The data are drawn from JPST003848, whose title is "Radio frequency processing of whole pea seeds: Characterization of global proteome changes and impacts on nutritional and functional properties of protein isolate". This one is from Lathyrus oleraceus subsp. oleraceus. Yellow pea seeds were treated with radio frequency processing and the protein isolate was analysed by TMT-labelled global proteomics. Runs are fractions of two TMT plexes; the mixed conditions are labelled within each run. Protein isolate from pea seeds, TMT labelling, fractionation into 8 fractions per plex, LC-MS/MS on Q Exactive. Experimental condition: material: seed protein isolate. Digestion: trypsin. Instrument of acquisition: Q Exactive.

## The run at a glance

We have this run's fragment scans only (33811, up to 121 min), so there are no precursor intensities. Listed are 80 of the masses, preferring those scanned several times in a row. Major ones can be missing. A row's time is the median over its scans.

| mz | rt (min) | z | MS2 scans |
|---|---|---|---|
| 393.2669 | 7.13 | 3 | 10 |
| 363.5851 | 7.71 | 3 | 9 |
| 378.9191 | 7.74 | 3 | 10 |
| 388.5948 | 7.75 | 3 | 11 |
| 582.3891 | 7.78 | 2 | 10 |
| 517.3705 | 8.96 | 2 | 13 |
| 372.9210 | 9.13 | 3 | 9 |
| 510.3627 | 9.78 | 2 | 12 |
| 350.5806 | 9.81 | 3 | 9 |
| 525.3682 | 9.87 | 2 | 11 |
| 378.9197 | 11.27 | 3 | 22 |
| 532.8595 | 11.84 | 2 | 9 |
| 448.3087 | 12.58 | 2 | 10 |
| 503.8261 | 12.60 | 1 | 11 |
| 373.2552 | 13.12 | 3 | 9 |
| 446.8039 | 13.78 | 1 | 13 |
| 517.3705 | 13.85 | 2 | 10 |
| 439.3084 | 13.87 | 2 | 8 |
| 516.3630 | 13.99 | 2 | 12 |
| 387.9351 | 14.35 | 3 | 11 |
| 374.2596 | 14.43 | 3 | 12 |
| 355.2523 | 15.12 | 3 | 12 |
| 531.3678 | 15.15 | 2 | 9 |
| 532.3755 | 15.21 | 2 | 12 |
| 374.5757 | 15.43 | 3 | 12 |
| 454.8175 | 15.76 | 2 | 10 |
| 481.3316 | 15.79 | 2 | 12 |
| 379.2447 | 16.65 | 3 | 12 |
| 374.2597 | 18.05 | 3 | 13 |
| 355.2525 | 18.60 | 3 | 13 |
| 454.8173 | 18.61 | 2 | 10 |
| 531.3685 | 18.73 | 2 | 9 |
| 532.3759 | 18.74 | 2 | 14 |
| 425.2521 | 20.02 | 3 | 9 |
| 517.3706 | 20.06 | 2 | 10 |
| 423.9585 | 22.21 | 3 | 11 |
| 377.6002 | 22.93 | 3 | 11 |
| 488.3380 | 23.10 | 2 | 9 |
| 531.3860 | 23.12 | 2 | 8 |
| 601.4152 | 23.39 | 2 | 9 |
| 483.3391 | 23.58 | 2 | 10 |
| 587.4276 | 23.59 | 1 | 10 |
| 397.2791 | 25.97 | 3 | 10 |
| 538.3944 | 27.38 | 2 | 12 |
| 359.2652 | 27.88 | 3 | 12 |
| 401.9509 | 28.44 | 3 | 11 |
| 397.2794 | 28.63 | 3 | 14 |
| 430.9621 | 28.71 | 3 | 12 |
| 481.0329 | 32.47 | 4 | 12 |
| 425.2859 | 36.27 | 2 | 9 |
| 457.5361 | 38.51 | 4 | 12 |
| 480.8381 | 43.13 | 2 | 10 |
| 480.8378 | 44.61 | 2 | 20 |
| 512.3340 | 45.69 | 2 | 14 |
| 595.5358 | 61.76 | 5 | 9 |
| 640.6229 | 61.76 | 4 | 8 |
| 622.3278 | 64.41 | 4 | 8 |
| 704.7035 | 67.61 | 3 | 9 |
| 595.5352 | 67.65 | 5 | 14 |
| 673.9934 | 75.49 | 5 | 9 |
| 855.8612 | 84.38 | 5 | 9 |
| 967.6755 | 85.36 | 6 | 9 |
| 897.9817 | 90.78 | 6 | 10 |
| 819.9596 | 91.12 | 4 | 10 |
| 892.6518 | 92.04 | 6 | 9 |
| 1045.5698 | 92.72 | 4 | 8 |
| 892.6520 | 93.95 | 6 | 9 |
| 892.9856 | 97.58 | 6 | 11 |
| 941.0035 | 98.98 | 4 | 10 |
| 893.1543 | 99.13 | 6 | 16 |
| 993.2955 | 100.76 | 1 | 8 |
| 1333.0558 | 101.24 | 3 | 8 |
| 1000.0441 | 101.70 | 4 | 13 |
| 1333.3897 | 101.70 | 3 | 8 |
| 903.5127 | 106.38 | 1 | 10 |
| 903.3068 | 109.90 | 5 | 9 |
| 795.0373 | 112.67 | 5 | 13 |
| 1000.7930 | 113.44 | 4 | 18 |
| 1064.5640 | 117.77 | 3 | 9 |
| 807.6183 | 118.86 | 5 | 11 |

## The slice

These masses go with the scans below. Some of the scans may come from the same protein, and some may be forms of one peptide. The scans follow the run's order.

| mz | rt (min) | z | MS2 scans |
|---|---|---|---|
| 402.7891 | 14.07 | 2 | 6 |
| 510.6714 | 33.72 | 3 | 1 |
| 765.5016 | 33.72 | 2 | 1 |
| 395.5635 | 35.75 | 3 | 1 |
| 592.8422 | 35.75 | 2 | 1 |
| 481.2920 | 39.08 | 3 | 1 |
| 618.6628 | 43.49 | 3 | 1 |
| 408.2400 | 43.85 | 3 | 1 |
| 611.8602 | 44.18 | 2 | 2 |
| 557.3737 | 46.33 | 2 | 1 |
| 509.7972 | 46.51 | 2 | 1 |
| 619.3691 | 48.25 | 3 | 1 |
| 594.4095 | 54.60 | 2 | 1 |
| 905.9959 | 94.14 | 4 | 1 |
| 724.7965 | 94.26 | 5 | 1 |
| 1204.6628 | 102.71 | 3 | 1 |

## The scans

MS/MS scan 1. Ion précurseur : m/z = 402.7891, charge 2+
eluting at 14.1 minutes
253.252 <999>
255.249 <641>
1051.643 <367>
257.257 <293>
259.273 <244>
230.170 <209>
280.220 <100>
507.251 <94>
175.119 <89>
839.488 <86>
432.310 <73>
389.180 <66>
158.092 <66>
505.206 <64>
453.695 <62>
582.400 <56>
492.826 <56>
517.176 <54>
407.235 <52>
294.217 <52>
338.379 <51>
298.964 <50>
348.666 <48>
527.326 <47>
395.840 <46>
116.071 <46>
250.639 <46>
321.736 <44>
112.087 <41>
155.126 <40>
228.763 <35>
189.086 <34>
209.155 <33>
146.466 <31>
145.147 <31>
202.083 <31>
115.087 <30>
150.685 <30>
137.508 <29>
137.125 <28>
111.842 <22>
What each peak is: nothing assigned
Suggested sequence: unidentified

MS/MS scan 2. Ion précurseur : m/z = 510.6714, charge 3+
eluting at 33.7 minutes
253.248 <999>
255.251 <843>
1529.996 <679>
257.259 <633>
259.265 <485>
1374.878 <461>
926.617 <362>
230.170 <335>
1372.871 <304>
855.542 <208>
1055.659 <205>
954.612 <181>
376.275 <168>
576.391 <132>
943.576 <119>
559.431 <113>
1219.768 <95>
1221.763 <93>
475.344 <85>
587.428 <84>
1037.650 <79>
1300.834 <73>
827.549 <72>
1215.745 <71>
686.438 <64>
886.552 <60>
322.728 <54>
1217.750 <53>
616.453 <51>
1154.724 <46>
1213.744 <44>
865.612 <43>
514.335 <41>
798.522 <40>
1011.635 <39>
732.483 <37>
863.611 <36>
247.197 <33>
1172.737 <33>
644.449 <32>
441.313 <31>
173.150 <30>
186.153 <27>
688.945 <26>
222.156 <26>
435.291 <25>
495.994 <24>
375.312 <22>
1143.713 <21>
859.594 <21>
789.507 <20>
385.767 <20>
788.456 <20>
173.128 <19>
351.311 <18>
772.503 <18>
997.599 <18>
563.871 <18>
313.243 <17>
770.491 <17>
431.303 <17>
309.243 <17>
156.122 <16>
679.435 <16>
What each peak is: y1+ +K(+229.16) (376.275) | y2+ +V (475.344) | y3+ +T (576.391) | y5+ +GV (732.483) | y6+ +G (789.507) | y7+ +P (886.552) | y8+ +G (943.576) | b1+ +(+229.16)-K(+229.16) (587.428) | b2+ +G (644.449) | b2++ (322.728) | b4+ +PG (798.522) | b5+ +G (855.542) | b6+ +V (954.612) | b7+ +T (1055.659) | b8+ +V (1154.724) | b7-H2O+ (1037.650) | a1+ (559.431) | a2+ (616.453) | a5+ (827.549) | a6+ (926.617) | precursor+ (1529.996) | whole tag (230.170)
Suggested sequence: (+229.16)-K(+229.16)GPGGVTVK(+229.16) 99%

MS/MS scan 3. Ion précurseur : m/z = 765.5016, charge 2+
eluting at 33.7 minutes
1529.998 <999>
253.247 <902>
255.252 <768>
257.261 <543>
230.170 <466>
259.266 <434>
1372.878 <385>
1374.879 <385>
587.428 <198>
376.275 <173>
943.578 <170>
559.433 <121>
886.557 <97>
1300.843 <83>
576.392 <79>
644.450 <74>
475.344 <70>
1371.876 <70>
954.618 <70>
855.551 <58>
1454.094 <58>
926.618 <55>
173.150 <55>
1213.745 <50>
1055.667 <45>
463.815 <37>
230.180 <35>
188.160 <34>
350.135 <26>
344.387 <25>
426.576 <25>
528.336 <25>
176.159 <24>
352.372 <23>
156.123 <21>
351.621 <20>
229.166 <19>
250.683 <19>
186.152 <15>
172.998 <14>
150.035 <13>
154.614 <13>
The same neutral mass as scan 2, at another charge and at about the same time. Recurring here: that scan's b5+, b6+, b7+, y1+, y2+, y3+, y7+ and y8+.
What each peak is: y1+ +K(+229.16) (376.275) | y2+ +V (475.344) | y3+ +T (576.392) | y7+ (886.557) | y8+ +G (943.578) | b1+ +(+229.16)-K(+229.16) (587.428) | b2+ +G (644.450) | b5+ +PGG (855.551) | b6+ +V (954.618) | b7+ +T (1055.667) | b7++ (528.336) | a1+ (559.433) | a6+ (926.618) | precursor+ (1529.998) | whole tag (230.170)
Suggested sequence: (+229.16)-K(+229.16)GPGGVTVK(+229.16) 99%

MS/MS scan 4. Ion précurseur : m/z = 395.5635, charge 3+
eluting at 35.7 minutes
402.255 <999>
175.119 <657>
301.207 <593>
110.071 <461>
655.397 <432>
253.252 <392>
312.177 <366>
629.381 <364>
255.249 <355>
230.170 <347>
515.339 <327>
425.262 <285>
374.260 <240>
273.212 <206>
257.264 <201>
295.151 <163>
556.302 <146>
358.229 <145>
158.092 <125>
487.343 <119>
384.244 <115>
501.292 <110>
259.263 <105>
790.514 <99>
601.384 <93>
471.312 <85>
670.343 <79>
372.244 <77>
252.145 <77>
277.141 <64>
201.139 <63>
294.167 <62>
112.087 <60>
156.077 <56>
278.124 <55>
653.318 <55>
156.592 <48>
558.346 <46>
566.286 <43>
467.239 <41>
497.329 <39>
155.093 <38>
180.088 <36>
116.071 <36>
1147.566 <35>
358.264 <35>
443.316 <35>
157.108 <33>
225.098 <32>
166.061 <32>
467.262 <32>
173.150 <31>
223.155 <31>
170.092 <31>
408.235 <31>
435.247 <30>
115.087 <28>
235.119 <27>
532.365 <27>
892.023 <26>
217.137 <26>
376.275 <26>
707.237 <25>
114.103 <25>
What each peak is: y1+ +R (175.119) | y2+ +H (312.177) | y2++ (156.592) | y3+ +L (425.262) | y4+ +M (556.302) | y5+ +N (670.343) | b1+ +(+229.16)-A (301.207) | b2+ +T (402.255) | b3+ +L (515.339) | b4+ +N (629.381) | y1-H2O+ (157.108) | y1-NH3+ (158.092) | y2-H2O+ (294.167) | y2-NH3+ (295.151) | y3-NH3+ (408.235) | y5-NH3+ (653.318) | b2-H2O+ (384.244) | b3-H2O+ (497.329) | a1+ (273.212) | a2+ (374.260) | a3+ (487.343) | a4+ (601.384) | Imm-H (110.071) | Imm-R-NH3 (112.087) | whole tag (230.170)
Suggested sequence: (+229.16)-ATLNMLHR 99%

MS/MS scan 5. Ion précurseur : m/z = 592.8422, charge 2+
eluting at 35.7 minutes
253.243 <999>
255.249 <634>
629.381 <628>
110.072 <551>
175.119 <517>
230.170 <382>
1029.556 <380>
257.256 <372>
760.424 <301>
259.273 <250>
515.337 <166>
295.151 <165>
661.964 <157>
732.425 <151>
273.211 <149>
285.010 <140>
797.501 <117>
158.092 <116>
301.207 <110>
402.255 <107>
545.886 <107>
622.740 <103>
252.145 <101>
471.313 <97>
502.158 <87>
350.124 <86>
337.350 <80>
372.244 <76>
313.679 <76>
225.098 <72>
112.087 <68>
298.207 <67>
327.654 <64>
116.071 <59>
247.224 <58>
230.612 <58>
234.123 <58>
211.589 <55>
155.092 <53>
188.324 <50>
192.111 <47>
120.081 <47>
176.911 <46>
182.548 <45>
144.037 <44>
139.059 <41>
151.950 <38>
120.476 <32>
The same neutral mass as scan 4, in a different charge state and at about the same time. Recurring here: that scan's b1+, b2+, b3+, b4+ and y1+.
What each peak is: y1+ +R (175.119) | b1+ +(+229.16)-A (301.207) | b2+ +T (402.255) | b3+ +L (515.337) | b4+ +N (629.381) | b5+ +M (760.424) | y1-NH3+ (158.092) | y2-NH3+ (295.151) | a1+ (273.211) | a5+ (732.425) | Imm-H (110.072) | Imm-R-NH3 (112.087) | whole tag (230.170)
Suggested sequence: (+229.16)-ATLNMLHR 98%

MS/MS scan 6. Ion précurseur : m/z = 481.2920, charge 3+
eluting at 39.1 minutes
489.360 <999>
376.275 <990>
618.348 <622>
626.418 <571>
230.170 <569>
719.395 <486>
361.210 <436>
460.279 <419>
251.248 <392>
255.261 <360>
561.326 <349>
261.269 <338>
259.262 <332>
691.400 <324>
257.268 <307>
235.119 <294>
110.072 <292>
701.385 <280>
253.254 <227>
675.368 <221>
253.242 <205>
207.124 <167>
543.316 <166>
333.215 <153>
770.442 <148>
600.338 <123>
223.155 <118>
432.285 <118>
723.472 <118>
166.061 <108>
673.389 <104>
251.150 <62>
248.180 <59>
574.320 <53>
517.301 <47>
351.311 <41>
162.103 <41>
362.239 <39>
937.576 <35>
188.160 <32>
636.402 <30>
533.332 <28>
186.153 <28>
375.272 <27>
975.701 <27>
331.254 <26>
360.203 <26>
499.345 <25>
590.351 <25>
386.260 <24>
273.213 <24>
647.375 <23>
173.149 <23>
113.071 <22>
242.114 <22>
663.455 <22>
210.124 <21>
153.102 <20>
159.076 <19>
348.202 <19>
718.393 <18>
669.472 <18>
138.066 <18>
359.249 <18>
What each peak is: y1+ +K(+229.16) (376.275) | y2+ +I (489.360) | y3+ +H (626.418) | y4+ +P (723.472) | y4++ (362.239) | b1+ +(+229.16)-M (361.210) | b2+ +V (460.279) | b3+ +T (561.326) | b4+ +G (618.348) | b5+ +T (719.395) | y1-NH3+ (359.249) | b3-H2O+ (543.316) | b4-H2O+ (600.338) | b5-H2O+ (701.385) | a1+ (333.215) | a2+ (432.285) | a3+ (533.332) | a4+ (590.351) | a5+ (691.400) | internal TG (159.076) | internal PH-CO (207.124) | internal HI-CO (223.155) | internal PH (235.119) | internal HI (251.150) | internal PHI (348.202) | Imm-H (110.072) | whole tag (230.170)
Suggested sequence: (+229.16)-MVTGTPHIK(+229.16) 99%

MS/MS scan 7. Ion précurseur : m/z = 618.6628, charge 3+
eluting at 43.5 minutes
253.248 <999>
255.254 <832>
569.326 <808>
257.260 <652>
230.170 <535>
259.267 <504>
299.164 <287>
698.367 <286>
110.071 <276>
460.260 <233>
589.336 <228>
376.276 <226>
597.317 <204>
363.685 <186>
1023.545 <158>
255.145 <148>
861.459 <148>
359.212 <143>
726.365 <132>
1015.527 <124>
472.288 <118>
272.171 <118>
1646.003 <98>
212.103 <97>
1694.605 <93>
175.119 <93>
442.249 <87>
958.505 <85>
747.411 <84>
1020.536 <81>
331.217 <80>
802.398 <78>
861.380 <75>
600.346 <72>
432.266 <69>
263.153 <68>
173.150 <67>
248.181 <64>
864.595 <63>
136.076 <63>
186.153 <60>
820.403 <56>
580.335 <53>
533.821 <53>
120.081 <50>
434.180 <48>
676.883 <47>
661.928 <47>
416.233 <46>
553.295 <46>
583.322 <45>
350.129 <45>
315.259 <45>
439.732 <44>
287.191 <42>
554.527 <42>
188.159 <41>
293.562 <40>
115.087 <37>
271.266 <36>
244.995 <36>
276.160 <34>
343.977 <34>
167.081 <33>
What each peak is: y1+ +R (175.119) | y2+ +P (272.171) | y4+ +SL (472.288) | y5+ +Q (600.346) | y6+ +F (747.411) | y7+ +N (861.459) | y8+ +P (958.505) | y9+ +G (1015.527) | b1+ +(+229.16)-E (359.212) | b2+ +T (460.260) | b3+ +H (597.317) | b3++ (299.164) | b4+ +E (726.365) | b4++ (363.685) | y2-NH3+ (255.145) | y5-NH3+ (583.322) | b2-H2O+ (442.249) | b6-H2O++ (439.732) | a1+ (331.217) | a2+ (432.266) | a3+ (569.326) | a4+ (698.367) | Imm-H (110.071) | Imm-F (120.081) | whole tag (230.170)
Suggested sequence: (+229.16)-ETHELGPNFQSLPR 99%

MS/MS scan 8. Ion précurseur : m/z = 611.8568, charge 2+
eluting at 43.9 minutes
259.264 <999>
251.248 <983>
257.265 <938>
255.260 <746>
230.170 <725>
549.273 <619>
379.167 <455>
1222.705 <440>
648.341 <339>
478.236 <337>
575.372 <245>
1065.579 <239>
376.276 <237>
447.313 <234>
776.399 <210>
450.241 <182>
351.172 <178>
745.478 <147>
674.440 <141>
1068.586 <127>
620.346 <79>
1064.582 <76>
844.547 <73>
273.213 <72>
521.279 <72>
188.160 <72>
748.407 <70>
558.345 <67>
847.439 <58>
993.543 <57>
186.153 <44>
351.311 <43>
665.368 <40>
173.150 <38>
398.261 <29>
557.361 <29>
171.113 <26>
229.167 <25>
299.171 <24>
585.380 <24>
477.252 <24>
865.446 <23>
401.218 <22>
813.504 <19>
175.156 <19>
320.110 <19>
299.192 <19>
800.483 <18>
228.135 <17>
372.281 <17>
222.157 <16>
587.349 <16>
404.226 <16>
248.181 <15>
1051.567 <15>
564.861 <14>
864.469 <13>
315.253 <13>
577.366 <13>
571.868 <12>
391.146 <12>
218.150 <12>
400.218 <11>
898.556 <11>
What each peak is: y1+ +K[+229.1629] (376.276) | y2+ +A (447.313) | y3+ +Q (575.372) | y4+ +V (674.440) | y5+ +A (745.478) | y6+ +V (844.547) | b1+ +[+229.1629]-C[+45.9877] (379.167) | b2+ +V (478.236) | b3+ +A (549.273) | b4+ +V (648.341) | b5+ +Q (776.399) | b6+ +A (847.439) | y3-H2O+ (557.361) | y3-NH3+ (558.345) | a1+ (351.172) | a2+ (450.241) | a3+ (521.279) | a4+ (620.346) | a5+ (748.407) | precursor+ (1222.705) | internal AVQ (299.171) | whole tag (230.170)
Suggested sequence: [+229.1629]-C[+45.9877]VAVQAK[+229.1629] 90%

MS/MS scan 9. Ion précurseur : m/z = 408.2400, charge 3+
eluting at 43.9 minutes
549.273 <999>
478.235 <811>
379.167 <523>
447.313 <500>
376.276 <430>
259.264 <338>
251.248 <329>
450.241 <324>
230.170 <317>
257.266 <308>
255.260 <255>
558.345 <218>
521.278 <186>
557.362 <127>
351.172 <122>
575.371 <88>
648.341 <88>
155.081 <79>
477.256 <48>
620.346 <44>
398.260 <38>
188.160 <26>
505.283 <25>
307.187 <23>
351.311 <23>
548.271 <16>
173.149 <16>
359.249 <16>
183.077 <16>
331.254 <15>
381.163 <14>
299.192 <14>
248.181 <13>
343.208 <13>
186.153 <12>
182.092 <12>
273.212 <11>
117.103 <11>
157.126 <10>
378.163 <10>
Same neutral mass as scan 8, in a different charge state and at about the same time. Shared peaks include that scan's b1+, b2+, b3+, b4+, y1+, y2+ and y3+.
What each peak is: y1+ +K[+229.1629] (376.276) | y2+ +A (447.313) | y3+ +Q (575.371) | b1+ +[+229.1629]-C[+45.9877] (379.167) | b2+ +V (478.235) | b3+ +A (549.273) | b4+ +V (648.341) | y1-NH3+ (359.249) | y3-H2O+ (557.362) | y3-NH3+ (558.345) | a1+ (351.172) | a2+ (450.241) | a3+ (521.278) | a4+ (620.346) | whole tag (230.170)
Suggested sequence: [+229.1629]-C[+45.9877]VAVQAK[+229.1629] 90%

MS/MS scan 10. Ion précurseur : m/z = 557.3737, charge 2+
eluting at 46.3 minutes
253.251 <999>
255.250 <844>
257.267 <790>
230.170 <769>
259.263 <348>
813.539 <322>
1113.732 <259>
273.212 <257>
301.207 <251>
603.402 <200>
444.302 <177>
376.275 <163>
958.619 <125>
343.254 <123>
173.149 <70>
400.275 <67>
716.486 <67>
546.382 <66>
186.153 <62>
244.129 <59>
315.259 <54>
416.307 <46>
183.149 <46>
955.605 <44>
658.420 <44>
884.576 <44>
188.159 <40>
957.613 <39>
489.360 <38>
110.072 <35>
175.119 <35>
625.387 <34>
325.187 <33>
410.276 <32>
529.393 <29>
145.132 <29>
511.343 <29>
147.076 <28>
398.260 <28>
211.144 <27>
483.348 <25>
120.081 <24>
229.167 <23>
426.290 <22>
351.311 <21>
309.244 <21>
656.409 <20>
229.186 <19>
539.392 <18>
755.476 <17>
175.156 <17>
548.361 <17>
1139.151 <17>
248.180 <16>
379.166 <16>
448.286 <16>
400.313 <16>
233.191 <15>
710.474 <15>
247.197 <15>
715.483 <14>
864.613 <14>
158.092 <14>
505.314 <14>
What each peak is: y1+ +K(+229.16) (376.275) | y2+ +L (489.360) | y3+ +G (546.382) | y4+ +G (603.402) | y5+ +L (716.486) | y6+ +P (813.539) | b1+ +(+229.16)-A (301.207) | b2+ +P (398.260) | b3+ +L (511.343) | b5+ +GG (625.387) | a1+ (273.212) | a3+ (483.348) | precursor+ (1113.732) | internal PLGG (325.187) | whole tag (230.170)
Suggested sequence: (+229.16)-APLGGLK(+229.16) 99%

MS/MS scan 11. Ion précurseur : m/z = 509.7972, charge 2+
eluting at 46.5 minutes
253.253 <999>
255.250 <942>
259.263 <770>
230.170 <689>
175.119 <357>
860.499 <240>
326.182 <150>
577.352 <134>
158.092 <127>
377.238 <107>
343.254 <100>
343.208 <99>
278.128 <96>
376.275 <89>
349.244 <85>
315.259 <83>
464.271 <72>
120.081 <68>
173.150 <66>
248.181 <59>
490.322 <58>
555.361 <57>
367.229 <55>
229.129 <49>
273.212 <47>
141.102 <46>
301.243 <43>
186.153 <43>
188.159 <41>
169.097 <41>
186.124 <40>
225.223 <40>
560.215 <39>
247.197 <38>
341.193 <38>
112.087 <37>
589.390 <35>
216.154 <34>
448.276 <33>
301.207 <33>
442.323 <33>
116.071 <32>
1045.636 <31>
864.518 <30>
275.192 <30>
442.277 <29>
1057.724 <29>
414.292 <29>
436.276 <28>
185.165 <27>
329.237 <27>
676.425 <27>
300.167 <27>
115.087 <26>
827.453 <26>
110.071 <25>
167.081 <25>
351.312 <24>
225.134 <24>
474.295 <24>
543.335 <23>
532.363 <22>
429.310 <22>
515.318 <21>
What each peak is: nothing assigned
Suggested sequence: unknown

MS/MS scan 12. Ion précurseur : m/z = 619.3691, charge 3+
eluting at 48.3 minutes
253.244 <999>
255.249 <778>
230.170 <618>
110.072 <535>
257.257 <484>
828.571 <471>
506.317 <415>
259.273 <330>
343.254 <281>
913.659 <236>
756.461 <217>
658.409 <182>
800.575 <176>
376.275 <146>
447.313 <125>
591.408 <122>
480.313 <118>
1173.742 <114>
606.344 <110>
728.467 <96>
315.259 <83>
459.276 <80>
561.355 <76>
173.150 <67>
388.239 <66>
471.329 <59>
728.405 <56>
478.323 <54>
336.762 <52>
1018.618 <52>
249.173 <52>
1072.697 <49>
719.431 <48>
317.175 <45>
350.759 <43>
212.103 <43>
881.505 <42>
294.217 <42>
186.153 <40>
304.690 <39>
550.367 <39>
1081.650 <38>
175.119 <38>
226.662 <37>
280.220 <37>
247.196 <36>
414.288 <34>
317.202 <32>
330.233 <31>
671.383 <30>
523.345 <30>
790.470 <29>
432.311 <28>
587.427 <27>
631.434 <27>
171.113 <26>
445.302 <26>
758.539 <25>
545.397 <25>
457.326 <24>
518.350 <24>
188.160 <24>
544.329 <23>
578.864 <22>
What each peak is: y1+ +K(+229.16) (376.275) | y2+ +A (447.313) | y3+ +N (561.355) | y4+ +P (658.409) | b1+ +(+229.16)-L (343.254) | b2+ +Y (506.317) | b4+ +LH (756.461) | y3-NH3+ (544.329) | a1+ (315.259) | a2+ (478.323) | a3+ (591.408) | a4+ (728.467) | Imm-H (110.072) | whole tag (230.170)
Suggested sequence: (+229.16)-LYLHIGGNTPNAK(+229.16) 90%

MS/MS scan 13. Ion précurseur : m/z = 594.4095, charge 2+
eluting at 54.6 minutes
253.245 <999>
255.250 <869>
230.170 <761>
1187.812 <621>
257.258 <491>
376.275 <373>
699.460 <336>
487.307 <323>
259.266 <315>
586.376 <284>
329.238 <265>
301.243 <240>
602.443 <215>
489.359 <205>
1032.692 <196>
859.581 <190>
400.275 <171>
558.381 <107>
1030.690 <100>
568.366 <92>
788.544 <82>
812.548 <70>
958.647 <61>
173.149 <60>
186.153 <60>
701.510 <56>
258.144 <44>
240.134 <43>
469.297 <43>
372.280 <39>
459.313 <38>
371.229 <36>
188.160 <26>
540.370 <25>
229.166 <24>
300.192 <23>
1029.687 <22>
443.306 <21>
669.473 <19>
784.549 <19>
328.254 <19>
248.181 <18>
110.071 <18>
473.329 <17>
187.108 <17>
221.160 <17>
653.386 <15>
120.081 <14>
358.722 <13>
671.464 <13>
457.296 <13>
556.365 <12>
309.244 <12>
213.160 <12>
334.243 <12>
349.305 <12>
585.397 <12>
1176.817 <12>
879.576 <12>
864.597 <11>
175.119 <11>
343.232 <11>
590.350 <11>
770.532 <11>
What each peak is: y1+ +K(+229.16) (376.275) | y2+ +L (489.359) | y3+ +L (602.443) | y4+ +V (701.510) | y5+ +S (788.544) | b2+ +(+229.16)-GI (400.275) | b3+ +S (487.307) | b4+ +V (586.376) | b5+ +L (699.460) | b6+ +L (812.548) | y5-H2O+ (770.532) | b3-H2O+ (469.297) | b4-H2O+ (568.366) | a2+ (372.280) | a3+ (459.313) | a4+ (558.381) | a5+ (671.464) | a6+ (784.549) | precursor+ (1187.812) | internal ISV (300.192) | whole tag (230.170)
Suggested sequence: (+229.16)-GISVLLK(+229.16) 80%

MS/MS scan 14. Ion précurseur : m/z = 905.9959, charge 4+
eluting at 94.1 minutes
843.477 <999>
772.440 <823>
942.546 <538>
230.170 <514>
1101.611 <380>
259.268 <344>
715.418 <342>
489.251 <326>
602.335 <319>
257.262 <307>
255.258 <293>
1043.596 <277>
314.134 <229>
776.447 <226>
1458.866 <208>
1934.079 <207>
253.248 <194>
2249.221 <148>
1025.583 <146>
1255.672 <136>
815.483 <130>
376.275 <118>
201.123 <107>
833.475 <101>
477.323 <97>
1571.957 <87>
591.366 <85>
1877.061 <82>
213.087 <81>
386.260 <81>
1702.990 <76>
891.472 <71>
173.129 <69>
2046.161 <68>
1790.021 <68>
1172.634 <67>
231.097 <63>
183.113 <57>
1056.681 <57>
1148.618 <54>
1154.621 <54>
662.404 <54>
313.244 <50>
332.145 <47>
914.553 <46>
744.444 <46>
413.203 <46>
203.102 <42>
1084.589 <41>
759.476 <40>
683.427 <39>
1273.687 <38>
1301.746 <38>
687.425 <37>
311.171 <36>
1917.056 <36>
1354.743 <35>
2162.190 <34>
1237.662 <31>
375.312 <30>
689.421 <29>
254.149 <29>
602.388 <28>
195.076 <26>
What each peak is: y1+ +K(+229.16) (376.275) | y2+ +T (477.323) | y3+ +N (591.366) | y4+ +A (662.404) | y5+ +N (776.447) | y6+ +D (891.472) | y8+ +PI (1101.611) | y9+ +K(+229.16) (1458.866) | y10+ +I (1571.957) | y11+ +M (1702.990) | y12+ +S (1790.021) | y13+ +S (1877.061) | y14+ +G (1934.079) | y16+ +DI (2162.190) | y17+ +S (2249.221) | b3+ +(+229.16)-GSD (489.251) | b4+ +I (602.335) | b5+ +L (715.418) | b6+ +G (772.440) | b7+ +A (843.477) | b8+ +V (942.546) | b9+ +T (1043.596) | b10+ +E (1172.634) | b11+ +T (1273.687) | y8-NH3+ (1084.589) | y14-NH3+ (1917.056) | b9-H2O+ (1025.583) | b10-H2O+ (1154.621) | b11-H2O+ (1255.672) | b12-H2O+ (1354.743) | a5+ (687.425) | a6+ (744.444) | a7+ (815.483) | a8+ (914.553) | internal VT-CO (173.129) | internal VT-H2O (183.113) | internal VT (201.123) | internal TE-CO (203.102) | internal TE-H2O (213.087) | internal TE (231.097) | internal TET-H2O (314.134) | internal TET (332.145) | internal MIK(+229.16) (602.388) | internal K(+229.16)PID (683.427) | internal SMIK(+229.16) (689.421) | whole tag (230.170)
Suggested sequence: (+229.16)-GSDILGAVTETVSDIGSSMIK(+229.16)PIDNANTK(+229.16) 99%

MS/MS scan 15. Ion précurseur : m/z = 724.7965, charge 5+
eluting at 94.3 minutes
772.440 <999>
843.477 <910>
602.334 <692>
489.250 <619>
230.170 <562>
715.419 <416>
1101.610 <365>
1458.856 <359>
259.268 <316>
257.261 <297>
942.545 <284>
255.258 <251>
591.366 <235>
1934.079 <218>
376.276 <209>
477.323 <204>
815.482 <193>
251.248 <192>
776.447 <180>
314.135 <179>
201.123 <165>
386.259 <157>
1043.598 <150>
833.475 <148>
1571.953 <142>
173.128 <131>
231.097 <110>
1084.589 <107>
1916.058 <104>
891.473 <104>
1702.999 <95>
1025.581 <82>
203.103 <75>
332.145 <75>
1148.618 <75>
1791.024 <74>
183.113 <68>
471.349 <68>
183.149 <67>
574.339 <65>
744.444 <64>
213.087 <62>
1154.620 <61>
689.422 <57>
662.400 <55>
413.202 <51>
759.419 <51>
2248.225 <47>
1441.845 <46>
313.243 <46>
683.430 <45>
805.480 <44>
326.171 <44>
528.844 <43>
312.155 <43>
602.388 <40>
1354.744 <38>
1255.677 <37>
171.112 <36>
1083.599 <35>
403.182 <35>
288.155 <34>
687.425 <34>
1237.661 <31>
What each peak is: nothing assigned
Suggested sequence: unknown

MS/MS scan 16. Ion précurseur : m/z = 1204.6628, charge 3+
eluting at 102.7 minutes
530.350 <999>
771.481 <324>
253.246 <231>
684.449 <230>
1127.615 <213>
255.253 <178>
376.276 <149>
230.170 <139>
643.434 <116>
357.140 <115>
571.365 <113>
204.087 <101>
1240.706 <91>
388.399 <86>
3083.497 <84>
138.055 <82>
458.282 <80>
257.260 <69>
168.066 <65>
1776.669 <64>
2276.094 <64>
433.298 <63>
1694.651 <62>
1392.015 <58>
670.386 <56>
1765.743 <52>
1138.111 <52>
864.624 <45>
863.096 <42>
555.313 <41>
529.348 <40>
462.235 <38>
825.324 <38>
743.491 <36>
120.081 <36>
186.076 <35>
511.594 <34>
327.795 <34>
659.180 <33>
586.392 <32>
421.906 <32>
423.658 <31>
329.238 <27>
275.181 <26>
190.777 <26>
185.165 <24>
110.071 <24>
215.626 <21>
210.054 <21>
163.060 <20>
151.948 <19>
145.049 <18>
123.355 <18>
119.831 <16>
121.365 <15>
What each peak is: y1+ +K(+229.16) (376.276) | y2+ +G (433.298) | y3+ +P (530.350) | y4+ +I (643.434) | b1+ +(+229.16)-V (329.238) | b2+ +E (458.282) | b3+ +L (571.365) | b4+ +L (684.449) | b5+ +S (771.481) | b9+ (1127.615) | b10+ +L (1240.706) | a5+ (743.491) | internal PSGD (357.140) | internal FTNV (462.235) | Imm-F (120.081) | whole tag (230.170)
Suggested sequence: (+229.16)-VELLSPSGDLVSSVLTSSSGSYLFTNVIPGK(+229.16) 90%

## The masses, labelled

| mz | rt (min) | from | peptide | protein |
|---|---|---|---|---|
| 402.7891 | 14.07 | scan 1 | unknown | - |
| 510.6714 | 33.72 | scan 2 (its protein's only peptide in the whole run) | (+229.16)-K(+229.16)GPGGVTVK(+229.16) | Profilin (A0A9D4VGF9) (rests on one peptide) |
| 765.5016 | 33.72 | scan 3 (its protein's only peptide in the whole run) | (+229.16)-K(+229.16)GPGGVTVK(+229.16) | Profilin (A0A9D4VGF9) (rests on one peptide) |
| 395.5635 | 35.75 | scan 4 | (+229.16)-ATLNMLHR | 60S ribosomal protein L7-4 (A0A9D4VZF6) |
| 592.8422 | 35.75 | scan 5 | (+229.16)-ATLNMLHR | 60S ribosomal protein L7-4 (A0A9D4VZF6) |
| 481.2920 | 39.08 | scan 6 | (+229.16)-MVTGTPHIK(+229.16) | SBP65 |
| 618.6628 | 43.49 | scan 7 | (+229.16)-ETHELGPNFQSLPR | SBP65 |
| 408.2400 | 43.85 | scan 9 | [+229.1629]-C[+45.9877]VAVQAK[+229.1629] | SBP65 |
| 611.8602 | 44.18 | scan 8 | [+229.1629]-C[+45.9877]VAVQAK[+229.1629] | SBP65 |
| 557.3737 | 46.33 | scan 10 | (+229.16)-APLGGLK(+229.16) | 60S ribosomal protein L7-4 (A0A9D4VZF6) |
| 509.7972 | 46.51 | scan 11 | unknown | - |
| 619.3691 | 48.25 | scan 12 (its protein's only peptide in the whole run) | (+229.16)-LYLHIGGNTPNAK(+229.16) | Protein cypro4 (A0A9D4VMZ6) (rests on one peptide) |
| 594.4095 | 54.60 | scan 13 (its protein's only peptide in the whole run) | (+229.16)-GISVLLK(+229.16) (uncertain) | T-complex protein 1 subunit theta (A0A9D4WZD9), if the peptide is right (rests on one peptide) |
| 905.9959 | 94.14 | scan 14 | (+229.16)-GSDILGAVTETVSDIGSSMIK(+229.16)PIDNANTK(+229.16) | SBP65 |
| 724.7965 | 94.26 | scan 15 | unknown | - |
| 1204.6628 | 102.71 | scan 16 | (+229.16)-VELLSPSGDLVSSVLTSSSGSYLFTNVIPGK(+229.16) | Carbohydrate-binding-like fold protein (A0A9D4XPR4) |

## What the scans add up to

- Scans 4, 5 and 10: 2 peptides of 60S ribosomal protein L7-4 (KIW84_076895, A0A9D4VZF6). These scans cover residues 123-130 and 210-216 of its 243 residues.
- Scans 6, 7, 8, 9 and 14: 4 peptides of Seed biotin-containing protein SBP65 (SBP65, Q41060). These scans cover residues 36-49, 128-136, 289-295 and 447-475 of its 551 residues.